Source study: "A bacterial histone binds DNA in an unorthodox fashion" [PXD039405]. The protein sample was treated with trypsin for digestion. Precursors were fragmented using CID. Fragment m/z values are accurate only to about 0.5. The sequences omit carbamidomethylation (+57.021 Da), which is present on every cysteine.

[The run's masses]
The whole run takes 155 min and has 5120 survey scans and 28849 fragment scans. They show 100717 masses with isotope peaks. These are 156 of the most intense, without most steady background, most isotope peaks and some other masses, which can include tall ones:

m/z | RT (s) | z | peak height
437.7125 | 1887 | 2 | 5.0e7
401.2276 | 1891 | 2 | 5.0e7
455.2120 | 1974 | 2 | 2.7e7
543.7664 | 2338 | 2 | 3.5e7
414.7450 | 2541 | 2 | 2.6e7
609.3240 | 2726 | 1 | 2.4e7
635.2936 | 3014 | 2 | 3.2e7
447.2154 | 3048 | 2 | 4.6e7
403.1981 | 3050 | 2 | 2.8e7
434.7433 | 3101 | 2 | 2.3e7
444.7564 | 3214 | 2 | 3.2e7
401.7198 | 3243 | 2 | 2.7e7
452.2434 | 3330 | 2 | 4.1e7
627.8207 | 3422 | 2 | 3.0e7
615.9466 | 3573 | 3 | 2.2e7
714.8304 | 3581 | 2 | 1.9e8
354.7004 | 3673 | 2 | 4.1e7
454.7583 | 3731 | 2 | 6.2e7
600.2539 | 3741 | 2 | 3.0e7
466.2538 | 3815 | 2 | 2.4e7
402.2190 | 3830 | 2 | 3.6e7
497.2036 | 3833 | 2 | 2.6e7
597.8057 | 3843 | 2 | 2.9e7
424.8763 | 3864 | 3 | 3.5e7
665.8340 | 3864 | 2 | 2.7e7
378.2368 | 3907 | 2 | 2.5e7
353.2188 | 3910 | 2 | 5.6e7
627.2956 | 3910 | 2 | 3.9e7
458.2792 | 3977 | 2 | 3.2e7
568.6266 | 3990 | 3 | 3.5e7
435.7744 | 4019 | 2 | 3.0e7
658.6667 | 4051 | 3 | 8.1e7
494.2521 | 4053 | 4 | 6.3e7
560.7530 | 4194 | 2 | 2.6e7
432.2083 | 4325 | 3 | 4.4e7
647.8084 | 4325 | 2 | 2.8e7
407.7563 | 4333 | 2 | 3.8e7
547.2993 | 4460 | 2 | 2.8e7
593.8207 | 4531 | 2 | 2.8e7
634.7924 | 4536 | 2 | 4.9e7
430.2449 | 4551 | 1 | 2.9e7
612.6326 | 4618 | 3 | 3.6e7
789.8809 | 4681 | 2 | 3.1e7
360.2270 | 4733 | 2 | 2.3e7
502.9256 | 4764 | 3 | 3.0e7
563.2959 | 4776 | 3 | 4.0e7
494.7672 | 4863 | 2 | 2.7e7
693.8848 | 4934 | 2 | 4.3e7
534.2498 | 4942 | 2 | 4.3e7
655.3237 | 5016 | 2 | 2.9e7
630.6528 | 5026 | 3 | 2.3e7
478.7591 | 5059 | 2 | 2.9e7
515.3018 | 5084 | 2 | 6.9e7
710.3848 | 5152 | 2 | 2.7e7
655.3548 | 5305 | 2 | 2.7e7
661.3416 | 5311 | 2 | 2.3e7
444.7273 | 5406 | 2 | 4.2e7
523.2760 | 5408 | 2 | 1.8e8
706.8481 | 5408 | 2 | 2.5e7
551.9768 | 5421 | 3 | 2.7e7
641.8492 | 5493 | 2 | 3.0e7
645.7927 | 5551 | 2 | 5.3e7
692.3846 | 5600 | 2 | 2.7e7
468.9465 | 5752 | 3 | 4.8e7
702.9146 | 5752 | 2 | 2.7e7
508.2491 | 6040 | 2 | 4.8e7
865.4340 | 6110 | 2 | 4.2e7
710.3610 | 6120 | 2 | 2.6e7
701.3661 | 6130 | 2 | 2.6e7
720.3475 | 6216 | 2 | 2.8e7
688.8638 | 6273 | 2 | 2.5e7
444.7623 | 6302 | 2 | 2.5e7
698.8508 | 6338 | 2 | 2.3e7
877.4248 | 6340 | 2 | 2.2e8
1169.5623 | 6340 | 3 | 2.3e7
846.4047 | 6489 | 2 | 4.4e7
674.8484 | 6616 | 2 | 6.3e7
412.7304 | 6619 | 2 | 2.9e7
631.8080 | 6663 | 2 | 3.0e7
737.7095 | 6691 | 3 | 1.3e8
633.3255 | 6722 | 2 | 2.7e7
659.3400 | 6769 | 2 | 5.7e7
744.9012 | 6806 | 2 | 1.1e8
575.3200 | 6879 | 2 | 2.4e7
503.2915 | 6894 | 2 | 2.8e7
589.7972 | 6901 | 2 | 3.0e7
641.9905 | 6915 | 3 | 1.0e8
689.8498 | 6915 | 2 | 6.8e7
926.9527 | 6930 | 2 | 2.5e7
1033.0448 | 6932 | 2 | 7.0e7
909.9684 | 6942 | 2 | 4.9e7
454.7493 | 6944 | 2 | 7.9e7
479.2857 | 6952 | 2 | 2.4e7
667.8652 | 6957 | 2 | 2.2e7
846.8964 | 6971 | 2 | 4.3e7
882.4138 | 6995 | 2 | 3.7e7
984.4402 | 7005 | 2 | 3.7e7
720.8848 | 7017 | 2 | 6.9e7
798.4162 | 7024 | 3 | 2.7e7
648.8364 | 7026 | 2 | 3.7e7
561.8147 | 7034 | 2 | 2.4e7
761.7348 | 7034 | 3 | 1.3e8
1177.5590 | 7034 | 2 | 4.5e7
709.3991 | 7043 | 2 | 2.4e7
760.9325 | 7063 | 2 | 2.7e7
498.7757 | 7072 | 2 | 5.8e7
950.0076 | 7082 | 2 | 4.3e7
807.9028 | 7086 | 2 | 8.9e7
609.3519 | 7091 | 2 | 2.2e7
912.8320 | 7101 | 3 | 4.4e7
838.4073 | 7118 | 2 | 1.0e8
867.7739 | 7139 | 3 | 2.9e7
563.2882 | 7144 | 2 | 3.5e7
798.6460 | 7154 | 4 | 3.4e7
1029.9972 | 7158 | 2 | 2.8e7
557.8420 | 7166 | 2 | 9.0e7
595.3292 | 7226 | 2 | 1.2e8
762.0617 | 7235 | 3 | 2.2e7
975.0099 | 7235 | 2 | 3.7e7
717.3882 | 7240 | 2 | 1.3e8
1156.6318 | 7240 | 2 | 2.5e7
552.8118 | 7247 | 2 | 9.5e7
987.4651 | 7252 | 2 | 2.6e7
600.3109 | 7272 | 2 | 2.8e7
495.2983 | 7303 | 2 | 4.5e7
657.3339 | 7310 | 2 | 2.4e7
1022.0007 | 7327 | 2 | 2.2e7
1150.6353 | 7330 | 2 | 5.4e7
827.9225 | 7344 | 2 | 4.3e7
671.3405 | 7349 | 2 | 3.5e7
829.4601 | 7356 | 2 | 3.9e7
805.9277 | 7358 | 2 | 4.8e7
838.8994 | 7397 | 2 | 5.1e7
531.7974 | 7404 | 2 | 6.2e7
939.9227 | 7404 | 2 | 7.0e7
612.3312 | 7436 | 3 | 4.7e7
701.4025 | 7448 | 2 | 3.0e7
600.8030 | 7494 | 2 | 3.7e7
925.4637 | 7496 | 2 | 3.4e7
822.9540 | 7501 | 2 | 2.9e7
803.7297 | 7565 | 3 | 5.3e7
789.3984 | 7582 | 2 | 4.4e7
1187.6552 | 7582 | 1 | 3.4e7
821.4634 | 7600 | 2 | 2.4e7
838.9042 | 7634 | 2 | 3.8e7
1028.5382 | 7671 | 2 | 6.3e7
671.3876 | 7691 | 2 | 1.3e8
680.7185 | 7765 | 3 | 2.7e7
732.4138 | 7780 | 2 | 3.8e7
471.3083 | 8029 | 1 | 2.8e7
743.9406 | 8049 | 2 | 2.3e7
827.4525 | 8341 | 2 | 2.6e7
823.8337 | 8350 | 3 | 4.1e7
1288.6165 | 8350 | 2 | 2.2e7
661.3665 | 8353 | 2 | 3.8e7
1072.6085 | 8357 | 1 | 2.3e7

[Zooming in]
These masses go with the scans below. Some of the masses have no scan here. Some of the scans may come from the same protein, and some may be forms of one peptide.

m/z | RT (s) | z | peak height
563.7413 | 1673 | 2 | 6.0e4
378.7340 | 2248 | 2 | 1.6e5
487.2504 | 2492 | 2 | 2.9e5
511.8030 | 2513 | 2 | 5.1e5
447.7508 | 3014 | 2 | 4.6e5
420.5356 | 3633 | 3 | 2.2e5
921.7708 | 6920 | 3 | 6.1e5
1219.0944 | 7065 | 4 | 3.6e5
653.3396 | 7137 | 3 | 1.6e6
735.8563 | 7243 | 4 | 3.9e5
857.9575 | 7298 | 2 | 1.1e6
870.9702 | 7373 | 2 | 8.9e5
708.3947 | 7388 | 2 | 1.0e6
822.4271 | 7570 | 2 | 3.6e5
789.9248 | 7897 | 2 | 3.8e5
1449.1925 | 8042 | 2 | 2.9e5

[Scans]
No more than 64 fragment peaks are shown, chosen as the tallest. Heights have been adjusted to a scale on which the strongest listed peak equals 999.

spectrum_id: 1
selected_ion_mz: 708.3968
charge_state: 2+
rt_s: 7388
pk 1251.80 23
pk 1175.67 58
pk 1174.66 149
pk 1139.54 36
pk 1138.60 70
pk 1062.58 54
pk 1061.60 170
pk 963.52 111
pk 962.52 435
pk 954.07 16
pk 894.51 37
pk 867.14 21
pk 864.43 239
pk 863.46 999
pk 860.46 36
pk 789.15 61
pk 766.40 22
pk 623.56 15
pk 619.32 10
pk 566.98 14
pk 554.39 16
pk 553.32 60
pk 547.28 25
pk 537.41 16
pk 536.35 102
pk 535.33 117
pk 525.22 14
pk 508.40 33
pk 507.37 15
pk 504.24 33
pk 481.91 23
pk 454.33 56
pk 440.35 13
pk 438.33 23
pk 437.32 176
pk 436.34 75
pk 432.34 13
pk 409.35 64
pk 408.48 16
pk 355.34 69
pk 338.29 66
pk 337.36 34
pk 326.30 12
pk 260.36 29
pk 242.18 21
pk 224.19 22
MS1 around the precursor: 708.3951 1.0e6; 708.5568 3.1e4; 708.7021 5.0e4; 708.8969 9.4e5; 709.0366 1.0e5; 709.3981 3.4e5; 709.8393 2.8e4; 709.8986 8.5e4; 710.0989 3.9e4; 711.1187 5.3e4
Interpretation: QLLVVPFDEDLK
Confidence: firm, 99%
Close rivals: none close
Source protein: Tetratricopeptide repeat protein (Bd0043, Q6MRN2)
Fragment ions:
- 224.19: b2-H2O
- 260.36: y2
- 337.36: b3-H2O
- 338.29: b3-NH3
- 355.34: b3
- 436.34: b4-H2O
- 437.32: b4-NH3
- 438.33: b4-NH3 M+1
- 454.33: b4
- 481.91: y8^2
- 504.24: y4
- 535.33: b5-H2O
- 553.32: b5
- 554.39: b5 M+1
- 619.32: y5
- 766.40: y6
- 863.46: y7
- 864.43: y7 M+1
- 894.51: b8-H2O
- 962.52: y8
- 963.52: y8 M+1
- 1061.60: y9
- 1062.58: y9 M+1
- 1138.60: b10-H2O
- 1174.66: y10
- 1175.67: y10 M+1
- 1251.80: b11-H2O

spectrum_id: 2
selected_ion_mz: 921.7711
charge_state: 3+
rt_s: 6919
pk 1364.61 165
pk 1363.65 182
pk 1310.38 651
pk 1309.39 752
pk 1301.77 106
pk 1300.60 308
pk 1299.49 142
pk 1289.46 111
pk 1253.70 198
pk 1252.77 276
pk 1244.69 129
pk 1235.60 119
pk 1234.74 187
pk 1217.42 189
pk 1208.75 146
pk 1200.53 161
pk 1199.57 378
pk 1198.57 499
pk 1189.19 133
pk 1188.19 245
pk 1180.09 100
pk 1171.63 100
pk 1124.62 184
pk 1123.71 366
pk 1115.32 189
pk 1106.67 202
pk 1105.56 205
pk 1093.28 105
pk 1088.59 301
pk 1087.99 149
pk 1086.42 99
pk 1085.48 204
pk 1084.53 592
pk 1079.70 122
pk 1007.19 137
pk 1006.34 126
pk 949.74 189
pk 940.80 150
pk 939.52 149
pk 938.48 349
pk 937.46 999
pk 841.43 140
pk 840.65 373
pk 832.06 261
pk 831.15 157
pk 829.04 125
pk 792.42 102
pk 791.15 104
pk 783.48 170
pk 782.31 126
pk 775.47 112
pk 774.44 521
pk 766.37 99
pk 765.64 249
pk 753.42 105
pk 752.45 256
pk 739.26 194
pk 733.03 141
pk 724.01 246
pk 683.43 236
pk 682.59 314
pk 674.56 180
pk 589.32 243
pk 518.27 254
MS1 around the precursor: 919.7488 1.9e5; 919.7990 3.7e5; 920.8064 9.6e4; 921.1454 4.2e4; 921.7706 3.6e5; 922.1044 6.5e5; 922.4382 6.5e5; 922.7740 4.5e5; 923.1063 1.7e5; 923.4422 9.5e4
Interpretation: VACGGVEHVPVEETTNFANYAEELK
Confidence: firm, 99%
Close rivals: none close
Source protein: RNA methyltransferase, TrmH family, group (Bd2995, Q6MIZ9)
Fragment ions:
- 518.27: y4
- 589.32: y5
- 682.59: b13^2
- 724.01: b14-H2O^2
- 733.03: b14^2
- 752.45: y6
- 753.42: y6 M+1
- 765.64: y13^2
- 783.48: b15^2
- 840.65: b16^2
- 937.46: y8
- 938.48: y8 M+1
- 949.74: b18^2
- 1006.34: b19^2 or b10
- 1084.53: y9
- 1085.48: y9 M+1
- 1087.99: b20^2
- 1105.56: b11
- 1123.71: b21^2
- 1188.19: b22^2
- 1198.57: y10
- 1199.57: y10 M+1
- 1217.42: y22^2
- 1234.74: b12
- 1235.60: b12 M+1
- 1252.77: b23^2
- 1299.49: y11
- 1309.39: b24^2
- 1363.65: b13
- 1364.61: b13 M+1

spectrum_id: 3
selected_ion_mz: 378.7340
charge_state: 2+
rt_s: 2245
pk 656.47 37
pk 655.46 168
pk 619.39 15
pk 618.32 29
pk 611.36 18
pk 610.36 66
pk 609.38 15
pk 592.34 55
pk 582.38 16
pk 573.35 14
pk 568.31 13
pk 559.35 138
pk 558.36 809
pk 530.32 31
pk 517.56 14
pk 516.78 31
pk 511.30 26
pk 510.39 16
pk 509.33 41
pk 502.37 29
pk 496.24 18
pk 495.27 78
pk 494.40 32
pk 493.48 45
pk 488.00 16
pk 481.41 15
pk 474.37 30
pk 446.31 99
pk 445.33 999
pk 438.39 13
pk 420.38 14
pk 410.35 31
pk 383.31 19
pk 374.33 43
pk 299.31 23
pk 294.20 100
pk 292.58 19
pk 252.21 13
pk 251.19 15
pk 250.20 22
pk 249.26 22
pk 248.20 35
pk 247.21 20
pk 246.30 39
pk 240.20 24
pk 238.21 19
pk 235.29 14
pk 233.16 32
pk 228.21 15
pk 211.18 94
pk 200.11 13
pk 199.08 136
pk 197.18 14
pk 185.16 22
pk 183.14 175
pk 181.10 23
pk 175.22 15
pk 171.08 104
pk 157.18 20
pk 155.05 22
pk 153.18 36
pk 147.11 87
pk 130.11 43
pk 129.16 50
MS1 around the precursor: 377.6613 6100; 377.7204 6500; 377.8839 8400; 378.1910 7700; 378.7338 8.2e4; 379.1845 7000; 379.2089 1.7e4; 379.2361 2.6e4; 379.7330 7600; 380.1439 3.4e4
Interpretation: TPIAGAVK
Confidence: firm, 99%
Close rivals: none close
Source protein: Mannose-1-phosphate guanyltransferase (Bd0153, Q6MRD5)
Fragment ions:
- 129.16: y1-H2O
- 147.11: y1
- 171.08: a2
- 181.10: b2-H2O
- 199.08: b2
- 246.30: y2
- 294.20: b3-H2O
- 299.31: y3-H2O
- 374.33: y4
- 445.33: y5
- 446.31: y5 M+1
- 511.30: b6
- 558.36: y6
- 559.35: y6 M+1
- 592.34: b7-H2O
- 610.36: b7
- 611.36: b7 M+1
- 655.46: y7
- 656.47: y7 M+1

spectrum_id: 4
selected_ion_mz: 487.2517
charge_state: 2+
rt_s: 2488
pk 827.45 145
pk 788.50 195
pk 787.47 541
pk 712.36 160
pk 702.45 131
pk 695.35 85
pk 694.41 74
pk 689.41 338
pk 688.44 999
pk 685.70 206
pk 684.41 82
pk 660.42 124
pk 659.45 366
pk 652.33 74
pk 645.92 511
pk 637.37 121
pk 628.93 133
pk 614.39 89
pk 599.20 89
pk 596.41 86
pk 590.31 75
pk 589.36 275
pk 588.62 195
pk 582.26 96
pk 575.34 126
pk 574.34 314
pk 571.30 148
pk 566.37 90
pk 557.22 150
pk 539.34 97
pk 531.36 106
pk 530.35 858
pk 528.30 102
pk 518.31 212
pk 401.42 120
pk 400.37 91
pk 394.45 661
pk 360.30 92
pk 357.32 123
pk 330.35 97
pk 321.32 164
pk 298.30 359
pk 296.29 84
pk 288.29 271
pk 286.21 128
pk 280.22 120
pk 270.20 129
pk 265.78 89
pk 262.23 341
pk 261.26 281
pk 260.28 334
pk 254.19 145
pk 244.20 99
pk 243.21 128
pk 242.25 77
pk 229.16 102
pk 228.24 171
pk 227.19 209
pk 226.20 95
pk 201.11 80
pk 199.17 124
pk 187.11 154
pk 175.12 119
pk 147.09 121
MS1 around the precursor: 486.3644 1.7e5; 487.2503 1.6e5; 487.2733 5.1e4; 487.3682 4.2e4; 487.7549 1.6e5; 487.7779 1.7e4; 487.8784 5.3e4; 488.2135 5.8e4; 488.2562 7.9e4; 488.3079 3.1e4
Interpretation: ADVNQALDK
Confidence: firm, 99%
Close rivals: none close
Source protein: Tetratricopeptide repeat protein (Bd0043, Q6MRN2)
Fragment ions:
- 147.09: y1
- 187.11: b2
- 262.23: y2
- 286.21: b3
- 394.45: y7^2
- 528.30: b5
- 574.34: y5
- 575.34: y5 M+1
- 582.26: b6-NH3
- 688.44: y6
- 689.41: y6 M+1
- 694.41: b7-H2O
- 695.35: b7-NH3
- 712.36: b7
- 787.47: y7
- 788.50: y7 M+1
- 827.45: b8

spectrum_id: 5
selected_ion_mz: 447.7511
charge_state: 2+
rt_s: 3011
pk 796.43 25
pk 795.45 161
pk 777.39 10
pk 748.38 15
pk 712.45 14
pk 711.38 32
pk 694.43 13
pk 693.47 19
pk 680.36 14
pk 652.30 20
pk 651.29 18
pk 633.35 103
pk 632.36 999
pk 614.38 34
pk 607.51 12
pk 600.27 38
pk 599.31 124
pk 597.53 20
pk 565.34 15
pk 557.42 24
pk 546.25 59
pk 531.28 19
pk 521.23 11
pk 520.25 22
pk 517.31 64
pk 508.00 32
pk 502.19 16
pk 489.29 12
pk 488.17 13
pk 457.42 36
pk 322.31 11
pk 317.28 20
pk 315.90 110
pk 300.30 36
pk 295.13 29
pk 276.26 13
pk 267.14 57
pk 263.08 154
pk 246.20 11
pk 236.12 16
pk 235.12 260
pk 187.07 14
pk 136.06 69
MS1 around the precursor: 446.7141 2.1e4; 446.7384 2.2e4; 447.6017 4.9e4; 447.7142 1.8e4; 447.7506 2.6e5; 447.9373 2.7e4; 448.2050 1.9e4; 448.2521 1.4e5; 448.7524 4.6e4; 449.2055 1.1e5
Interpretation: VYDTVAVK
Confidence: good, 95%
Close rivals: none close
Source protein: Tetratricopeptide repeat protein (Bd0043, Q6MRN2)
Fragment ions:
- 136.06: Y immonium
- 235.12: a2
- 263.08: b2
- 300.30: y3-NH3
- 317.28: y3
- 517.31: y5
- 614.38: y6-H2O
- 632.36: y6
- 633.35: y6 M+1
- 748.38: b7
- 795.45: y7
- 796.43: y7 M+1

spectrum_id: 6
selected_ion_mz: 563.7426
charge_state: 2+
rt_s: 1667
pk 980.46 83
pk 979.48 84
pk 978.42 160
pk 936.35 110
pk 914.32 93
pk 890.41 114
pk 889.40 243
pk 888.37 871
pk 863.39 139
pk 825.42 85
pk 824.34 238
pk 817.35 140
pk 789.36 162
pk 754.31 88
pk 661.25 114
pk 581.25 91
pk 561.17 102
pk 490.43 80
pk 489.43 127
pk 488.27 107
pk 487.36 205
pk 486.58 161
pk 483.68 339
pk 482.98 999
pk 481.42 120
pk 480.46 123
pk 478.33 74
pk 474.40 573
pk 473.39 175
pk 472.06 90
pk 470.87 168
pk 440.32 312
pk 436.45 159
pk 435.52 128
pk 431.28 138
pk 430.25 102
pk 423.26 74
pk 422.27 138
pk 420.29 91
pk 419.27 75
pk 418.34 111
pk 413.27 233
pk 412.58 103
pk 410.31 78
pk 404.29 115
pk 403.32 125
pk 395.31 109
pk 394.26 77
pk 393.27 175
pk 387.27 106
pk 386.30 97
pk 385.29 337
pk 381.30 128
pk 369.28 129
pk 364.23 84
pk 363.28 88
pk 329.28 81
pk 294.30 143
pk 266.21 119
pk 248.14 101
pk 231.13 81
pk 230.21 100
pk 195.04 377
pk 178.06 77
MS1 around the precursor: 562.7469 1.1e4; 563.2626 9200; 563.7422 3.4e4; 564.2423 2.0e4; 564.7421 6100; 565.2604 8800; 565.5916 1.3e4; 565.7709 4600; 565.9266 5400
Interpretation: no peptide assigned

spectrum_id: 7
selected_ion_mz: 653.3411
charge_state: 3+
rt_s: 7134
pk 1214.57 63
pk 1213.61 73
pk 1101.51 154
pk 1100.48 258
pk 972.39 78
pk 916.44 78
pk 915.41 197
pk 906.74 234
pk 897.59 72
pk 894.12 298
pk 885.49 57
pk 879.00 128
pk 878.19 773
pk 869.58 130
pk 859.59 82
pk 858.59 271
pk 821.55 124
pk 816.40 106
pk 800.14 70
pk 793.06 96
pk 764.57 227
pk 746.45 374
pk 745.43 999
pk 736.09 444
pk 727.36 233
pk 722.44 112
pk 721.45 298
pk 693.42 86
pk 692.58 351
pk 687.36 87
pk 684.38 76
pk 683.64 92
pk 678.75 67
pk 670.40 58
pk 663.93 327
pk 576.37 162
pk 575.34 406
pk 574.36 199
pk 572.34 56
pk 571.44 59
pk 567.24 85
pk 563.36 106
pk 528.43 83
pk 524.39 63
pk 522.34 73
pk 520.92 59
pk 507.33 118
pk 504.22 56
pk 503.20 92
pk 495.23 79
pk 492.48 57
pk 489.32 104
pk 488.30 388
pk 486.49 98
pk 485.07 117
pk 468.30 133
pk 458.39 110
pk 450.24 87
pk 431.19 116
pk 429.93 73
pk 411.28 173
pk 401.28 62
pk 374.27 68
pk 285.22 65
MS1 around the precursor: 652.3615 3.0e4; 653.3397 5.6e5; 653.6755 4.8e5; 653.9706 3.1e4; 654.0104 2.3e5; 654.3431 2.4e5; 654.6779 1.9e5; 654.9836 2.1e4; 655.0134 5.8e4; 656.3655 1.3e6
Interpretation: SLHFSDEVGQILGSGGGLGK
Confidence: firm, 99%
Close rivals: none close
Source protein: Mannose-1-phosphate guanyltransferase (Bd0153, Q6MRD5)
Fragment ions:
- 374.27: y4
- 429.93: y10^2
- 431.19: y5
- 458.39: b8^2
- 488.30: y6
- 489.32: y6 M+1
- 522.34: y12^2
- 575.34: y7
- 576.37: y7 M+1
- 663.93: b12^2
- 687.36: b6
- 692.58: b13^2
- 736.09: b14^2
- 745.43: y9
- 746.45: y9 M+1
- 764.57: b15^2
- 793.06: b16^2
- 816.40: b7
- 821.55: b17^2
- 858.59: y10
- 859.59: y10 M+1
- 878.19: b18^2
- 906.74: b19^2
- 915.41: b8
- 916.44: b8 M+1
- 972.39: b9
- 1100.48: b10
- 1101.51: b10 M+1
- 1213.61: b11
- 1214.57: b11 M+1

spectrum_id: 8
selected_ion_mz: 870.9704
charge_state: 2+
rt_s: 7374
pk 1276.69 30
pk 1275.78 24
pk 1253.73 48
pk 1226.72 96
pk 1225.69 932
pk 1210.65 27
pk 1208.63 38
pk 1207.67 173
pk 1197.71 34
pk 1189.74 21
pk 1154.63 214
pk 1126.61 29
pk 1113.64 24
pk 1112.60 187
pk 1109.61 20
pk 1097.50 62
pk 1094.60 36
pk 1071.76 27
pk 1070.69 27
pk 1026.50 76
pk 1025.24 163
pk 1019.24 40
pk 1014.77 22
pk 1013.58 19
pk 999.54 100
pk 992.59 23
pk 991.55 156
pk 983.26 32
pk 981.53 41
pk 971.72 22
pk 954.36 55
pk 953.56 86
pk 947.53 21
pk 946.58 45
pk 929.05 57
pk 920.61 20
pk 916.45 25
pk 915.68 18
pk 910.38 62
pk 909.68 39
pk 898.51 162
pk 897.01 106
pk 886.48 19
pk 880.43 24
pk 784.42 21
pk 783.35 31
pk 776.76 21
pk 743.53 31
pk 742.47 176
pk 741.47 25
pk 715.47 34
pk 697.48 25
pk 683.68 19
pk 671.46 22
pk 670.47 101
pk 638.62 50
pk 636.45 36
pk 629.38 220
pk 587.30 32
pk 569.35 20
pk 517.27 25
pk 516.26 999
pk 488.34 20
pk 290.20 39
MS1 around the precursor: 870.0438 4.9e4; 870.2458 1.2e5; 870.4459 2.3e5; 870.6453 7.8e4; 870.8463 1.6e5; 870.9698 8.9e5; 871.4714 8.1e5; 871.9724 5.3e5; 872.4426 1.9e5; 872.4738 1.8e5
Interpretation: TSWLVGAQGVLIPEDR
Confidence: firm, 99%
Close rivals: none close
Source protein: RNA methyltransferase, TrmH family, group (Bd2995, Q6MIZ9)
Fragment ions:
- 290.20: y2
- 488.34: b4
- 516.26: y4
- 517.27: y4 M+1
- 569.35: b5-H2O
- 587.30: b5
- 629.38: y5
- 697.48: b7-H2O
- 715.47: b7
- 742.47: y6
- 743.53: y6 M+1
- 880.43: y8-H2O
- 898.51: y8
- 981.53: b10-H2O
- 999.54: b10
- 1026.50: y9
- 1094.60: b11-H2O
- 1112.60: b11
- 1113.64: b11 M+1
- 1154.63: y11
- 1197.71: a12
- 1207.67: b12-H2O
- 1225.69: b12
- 1226.72: b12 M+1
- 1253.73: y12

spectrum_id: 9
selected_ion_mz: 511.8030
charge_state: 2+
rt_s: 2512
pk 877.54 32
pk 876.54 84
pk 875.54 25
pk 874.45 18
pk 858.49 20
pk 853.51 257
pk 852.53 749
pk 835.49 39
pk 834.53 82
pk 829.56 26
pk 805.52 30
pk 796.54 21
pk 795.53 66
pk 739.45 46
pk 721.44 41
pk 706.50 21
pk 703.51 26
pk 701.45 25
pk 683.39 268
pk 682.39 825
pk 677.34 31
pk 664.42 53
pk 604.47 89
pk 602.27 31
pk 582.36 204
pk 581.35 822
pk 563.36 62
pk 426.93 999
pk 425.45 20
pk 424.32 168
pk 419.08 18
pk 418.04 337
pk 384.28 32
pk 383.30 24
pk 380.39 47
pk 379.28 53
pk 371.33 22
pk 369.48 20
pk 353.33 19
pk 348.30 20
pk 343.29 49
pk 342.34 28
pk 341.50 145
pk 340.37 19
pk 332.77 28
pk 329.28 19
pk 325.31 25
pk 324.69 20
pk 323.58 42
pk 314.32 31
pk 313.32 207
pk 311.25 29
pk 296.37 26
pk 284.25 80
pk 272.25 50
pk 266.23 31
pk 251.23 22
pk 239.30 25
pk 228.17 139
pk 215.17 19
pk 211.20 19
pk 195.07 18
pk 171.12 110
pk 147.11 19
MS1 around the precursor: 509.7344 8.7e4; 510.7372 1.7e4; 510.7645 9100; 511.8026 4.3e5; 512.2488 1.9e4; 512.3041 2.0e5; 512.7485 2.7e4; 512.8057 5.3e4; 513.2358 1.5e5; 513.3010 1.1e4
Interpretation: AVGLTPTVHK
Confidence: firm, 99%
Close rivals: none close
Source protein: RNA methyltransferase, TrmH family, group (Bd2995, Q6MIZ9)
Fragment ions:
- 147.11: y1
- 171.12: b2
- 228.17: b3
- 266.23: y2-H2O
- 284.25: y2
- 313.32: a4
- 383.30: y3
- 424.32: b5-H2O
- 425.45: b5-H2O M+1
- 426.93: y8^2
- 563.36: y5-H2O
- 581.35: y5
- 582.36: y5 M+1
- 664.42: y6-H2O
- 682.39: y6
- 683.39: y6 M+1
- 721.44: b8-H2O
- 739.45: b8
- 795.53: y7
- 796.54: y7 M+1
- 834.53: y8-H2O
- 852.53: y8
- 853.51: y8 M+1
- 858.49: b9-H2O
- 876.54: b9
- 877.54: b9 M+1

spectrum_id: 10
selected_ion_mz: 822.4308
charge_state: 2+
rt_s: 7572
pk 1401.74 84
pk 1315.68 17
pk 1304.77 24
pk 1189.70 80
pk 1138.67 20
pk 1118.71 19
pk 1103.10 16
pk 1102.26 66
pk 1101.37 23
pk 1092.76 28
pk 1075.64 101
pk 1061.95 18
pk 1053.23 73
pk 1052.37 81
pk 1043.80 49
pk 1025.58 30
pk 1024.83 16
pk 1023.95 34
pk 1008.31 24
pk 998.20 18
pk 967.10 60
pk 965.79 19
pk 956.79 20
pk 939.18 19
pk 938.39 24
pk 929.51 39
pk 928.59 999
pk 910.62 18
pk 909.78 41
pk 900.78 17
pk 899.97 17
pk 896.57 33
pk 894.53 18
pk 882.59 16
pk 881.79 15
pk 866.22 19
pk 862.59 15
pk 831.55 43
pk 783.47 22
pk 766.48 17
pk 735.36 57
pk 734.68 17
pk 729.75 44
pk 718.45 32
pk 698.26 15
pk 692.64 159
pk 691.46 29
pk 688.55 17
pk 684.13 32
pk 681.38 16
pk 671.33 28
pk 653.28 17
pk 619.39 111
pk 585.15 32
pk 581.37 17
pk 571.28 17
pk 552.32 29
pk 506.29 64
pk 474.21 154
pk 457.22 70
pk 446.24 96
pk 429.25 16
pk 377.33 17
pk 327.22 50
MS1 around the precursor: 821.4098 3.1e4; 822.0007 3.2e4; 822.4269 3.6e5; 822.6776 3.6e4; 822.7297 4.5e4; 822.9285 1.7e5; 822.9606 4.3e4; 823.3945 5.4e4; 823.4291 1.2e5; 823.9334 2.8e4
Interpretation: IEPDNFPIVIEMAR
Confidence: firm, 99%
Close rivals: none close
Source protein: Tetratricopeptide repeat protein (Bd0043, Q6MRN2)
Fragment ions:
- 506.29: y4
- 552.32: b5-NH3
- 619.39: y5
- 692.64: y12-H2O^2
- 718.45: y6
- 831.55: y7
- 928.59: y8
- 929.51: y8 M+1
- 1025.58: b9
- 1075.64: y9
- 1138.67: b10
- 1189.70: y10
- 1304.77: y11
- 1401.74: y12

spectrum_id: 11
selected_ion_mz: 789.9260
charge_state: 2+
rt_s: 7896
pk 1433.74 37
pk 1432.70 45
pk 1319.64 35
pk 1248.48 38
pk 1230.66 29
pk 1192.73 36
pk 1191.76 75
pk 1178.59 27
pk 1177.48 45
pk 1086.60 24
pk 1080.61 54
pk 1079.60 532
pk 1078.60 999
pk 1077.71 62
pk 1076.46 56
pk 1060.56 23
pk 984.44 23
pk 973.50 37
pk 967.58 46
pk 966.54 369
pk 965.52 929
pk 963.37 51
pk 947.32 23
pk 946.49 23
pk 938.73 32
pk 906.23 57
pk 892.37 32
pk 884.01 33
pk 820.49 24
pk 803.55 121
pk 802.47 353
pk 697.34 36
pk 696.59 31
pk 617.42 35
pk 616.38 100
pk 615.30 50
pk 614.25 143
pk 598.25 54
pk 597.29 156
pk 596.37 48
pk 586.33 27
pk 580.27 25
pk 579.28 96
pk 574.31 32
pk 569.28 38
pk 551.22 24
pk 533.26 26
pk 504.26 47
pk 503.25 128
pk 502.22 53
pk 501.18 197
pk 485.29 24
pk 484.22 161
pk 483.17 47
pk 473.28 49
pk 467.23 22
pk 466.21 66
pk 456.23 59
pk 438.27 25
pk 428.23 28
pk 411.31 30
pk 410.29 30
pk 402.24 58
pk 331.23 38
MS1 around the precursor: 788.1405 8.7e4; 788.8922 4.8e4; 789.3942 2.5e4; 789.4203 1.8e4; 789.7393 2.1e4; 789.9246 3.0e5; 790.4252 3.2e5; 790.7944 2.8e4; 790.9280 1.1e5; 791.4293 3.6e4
Interpretation: GESNILYDALTAAIK
Confidence: firm, 99%
Close rivals: none close
Source protein: Mannose-1-phosphate guanyltransferase (Bd0153, Q6MRD5)
Fragment ions:
- 331.23: y3
- 402.24: y4
- 473.28: a5
- 483.17: b5-H2O
- 484.22: b5-NH3
- 501.18: b5
- 502.22: b5 M+1
- 503.25: y5
- 504.26: y5 M+1
- 586.33: a6
- 597.29: b6-NH3
- 598.25: b6-NH3 M+1
- 614.25: b6
- 615.30: b6 M+1
- 616.38: y6
- 617.42: y6 M+1
- 802.47: y8
- 803.55: y8 M+1
- 892.37: b8
- 963.37: b9
- 965.52: y9
- 966.54: y9 M+1
- 1060.56: y10-H2O
- 1076.46: b10
- 1078.60: y10
- 1079.60: y10 M+1
- 1177.48: b11
- 1178.59: b11 M+1
- 1191.76: y11
- 1192.73: y11 M+1
- 1230.66: b12-H2O
- 1248.48: b12
- 1319.64: b13
- 1432.70: b14
- 1433.74: b14 M+1

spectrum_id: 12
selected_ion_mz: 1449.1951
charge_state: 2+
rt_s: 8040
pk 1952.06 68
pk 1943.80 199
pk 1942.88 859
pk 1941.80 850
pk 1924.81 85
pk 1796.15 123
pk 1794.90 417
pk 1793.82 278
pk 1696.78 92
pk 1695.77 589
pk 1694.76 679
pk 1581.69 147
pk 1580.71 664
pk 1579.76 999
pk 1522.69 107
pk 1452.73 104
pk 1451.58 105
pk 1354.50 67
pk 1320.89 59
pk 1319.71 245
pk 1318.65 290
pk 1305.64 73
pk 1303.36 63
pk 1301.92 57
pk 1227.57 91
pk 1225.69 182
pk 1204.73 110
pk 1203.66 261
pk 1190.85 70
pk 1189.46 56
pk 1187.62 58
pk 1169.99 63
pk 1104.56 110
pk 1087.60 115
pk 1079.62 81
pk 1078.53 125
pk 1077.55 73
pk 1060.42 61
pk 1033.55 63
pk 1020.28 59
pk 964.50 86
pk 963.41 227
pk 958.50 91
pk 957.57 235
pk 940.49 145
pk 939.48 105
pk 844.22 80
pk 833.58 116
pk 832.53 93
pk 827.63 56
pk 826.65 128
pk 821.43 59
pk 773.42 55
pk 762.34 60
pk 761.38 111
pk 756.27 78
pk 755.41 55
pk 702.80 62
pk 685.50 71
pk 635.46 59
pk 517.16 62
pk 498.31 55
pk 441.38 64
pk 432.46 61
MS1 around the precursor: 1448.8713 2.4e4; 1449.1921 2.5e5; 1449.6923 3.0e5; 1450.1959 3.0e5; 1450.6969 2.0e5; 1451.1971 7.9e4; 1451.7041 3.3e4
Interpretation: FGPSQQGAAIFVDGAPEFDMASLEGLDK
Confidence: firm, 99%
Close rivals: none close
Source protein: RNA methyltransferase, TrmH family, group (Bd2995, Q6MIZ9)
Fragment ions:
- 517.16: b5
- 685.50: b7-NH3
- 755.41: b8-H2O
- 756.27: b8-NH3
- 761.38: y7
- 762.34: y7 M+1
- 773.42: b8
- 832.53: y8
- 939.48: b10-H2O
- 940.49: b10-NH3
- 957.57: b10
- 958.50: b10 M+1
- 963.41: y9
- 964.50: y9 M+1
- 1060.42: y10-H2O
- 1078.53: y10
- 1079.62: y10 M+1
- 1087.60: b11-NH3
- 1104.56: b11
- 1203.66: b12
- 1204.73: b12 M+1
- 1225.69: y11
- 1318.65: b13
- 1319.71: b13 M+1
- 1354.50: y12
- 1451.58: y13
- 1452.73: y13 M+1
- 1522.69: y14
- 1579.76: y15
- 1580.71: y15 M+1
- 1694.76: y16
- 1695.77: y16 M+1
- 1793.82: y17

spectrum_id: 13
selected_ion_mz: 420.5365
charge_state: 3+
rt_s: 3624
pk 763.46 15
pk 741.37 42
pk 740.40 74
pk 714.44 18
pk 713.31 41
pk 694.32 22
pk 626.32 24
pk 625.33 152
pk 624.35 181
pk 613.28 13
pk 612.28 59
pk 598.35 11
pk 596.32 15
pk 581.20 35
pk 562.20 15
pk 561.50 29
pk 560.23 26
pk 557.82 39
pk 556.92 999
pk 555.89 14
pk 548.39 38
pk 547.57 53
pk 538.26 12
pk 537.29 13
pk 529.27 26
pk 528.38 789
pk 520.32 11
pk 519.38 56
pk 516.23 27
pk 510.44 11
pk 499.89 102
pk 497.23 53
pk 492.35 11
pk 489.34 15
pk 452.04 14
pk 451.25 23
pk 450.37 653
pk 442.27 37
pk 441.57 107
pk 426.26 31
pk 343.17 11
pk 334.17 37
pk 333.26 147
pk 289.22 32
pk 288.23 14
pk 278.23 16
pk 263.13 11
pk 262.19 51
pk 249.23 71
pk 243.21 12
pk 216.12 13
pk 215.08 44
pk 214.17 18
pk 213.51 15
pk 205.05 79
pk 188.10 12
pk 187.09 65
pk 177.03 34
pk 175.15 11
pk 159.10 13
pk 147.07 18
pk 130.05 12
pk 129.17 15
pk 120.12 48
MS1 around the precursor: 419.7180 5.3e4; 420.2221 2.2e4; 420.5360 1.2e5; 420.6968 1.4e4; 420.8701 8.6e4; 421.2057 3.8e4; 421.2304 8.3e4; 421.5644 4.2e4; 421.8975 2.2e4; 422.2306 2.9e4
Interpretation: FGGVWTDAHNR
Confidence: firm, 99%
Close rivals: none close
Source protein: Mannose-1-phosphate guanyltransferase (Bd0153, Q6MRD5)
Fragment ions:
- 177.03: a2
- 187.09: b2-H2O
- 205.05: b2
- 249.23: y4^2
- 262.19: b3
- 289.22: y2
- 333.26: a4
- 426.26: y3
- 441.57: y7-H2O^2 or y7-NH3^2
- 450.37: y7^2
- 497.23: y4
- 499.89: y8^2
- 528.38: y9^2
- 556.92: y10^2
- 612.28: y5
- 613.28: y5 M+1
- 713.31: y6
- 714.44: y6 M+1

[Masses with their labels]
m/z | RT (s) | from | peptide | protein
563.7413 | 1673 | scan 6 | not assigned | -
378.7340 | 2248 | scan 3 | TPIAGAVK | Mannose-1-phosphate guanyltransferase (Q6MRD5)
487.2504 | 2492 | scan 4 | ADVNQALDK | Tetratricopeptide repeat protein (Q6MRN2)
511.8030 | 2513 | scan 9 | AVGLTPTVHK | RNA methyltransferase, TrmH family, group (Q6MIZ9)
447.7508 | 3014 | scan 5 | VYDTVAVK | Tetratricopeptide repeat protein (Q6MRN2)
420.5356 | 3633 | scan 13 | FGGVWTDAHNR | Mannose-1-phosphate guanyltransferase (Q6MRD5)
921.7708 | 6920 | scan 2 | VACGGVEHVPVEETTNFANYAEELK | RNA methyltransferase, TrmH family, group (Q6MIZ9)
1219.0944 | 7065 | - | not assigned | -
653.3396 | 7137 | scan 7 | SLHFSDEVGQILGSGGGLGK | Mannose-1-phosphate guanyltransferase (Q6MRD5)
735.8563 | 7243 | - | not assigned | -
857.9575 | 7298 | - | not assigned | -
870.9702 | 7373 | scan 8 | TSWLVGAQGVLIPEDR | RNA methyltransferase, TrmH family, group (Q6MIZ9)
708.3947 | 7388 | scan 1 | QLLVVPFDEDLK | Tetratricopeptide repeat protein (Q6MRN2)
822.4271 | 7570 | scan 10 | IEPDNFPIVIEMAR | Tetratricopeptide repeat protein (Q6MRN2)
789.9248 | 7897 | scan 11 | GESNILYDALTAAIK | Mannose-1-phosphate guanyltransferase (Q6MRD5)
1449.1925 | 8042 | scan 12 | FGPSQQGAAIFVDGAPEFDMASLEGLDK | RNA methyltransferase, TrmH family, group (Q6MIZ9)

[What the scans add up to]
- Scans 1, 4, 5 and 10: 4 peptides of Tetratricopeptide repeat protein (Bd0043, Q6MRN2). These scans cover residues 101-109, 116-129, 147-158 and 177-184 of its 288 residues.
- Scans 2, 8, 9 and 12: 4 peptides of RNA methyltransferase, TrmH family, group (Bd2995, Q6MIZ9). These scans cover residues 113-140 and 161-211 of its 297 residues.
- Scans 3, 7, 11 and 13: 4 peptides of Mannose-1-phosphate guanyltransferase (Bd0153, Q6MRD5). These scans cover residues 73-92, 148-158, 165-172 and 194-208 of its 329 residues.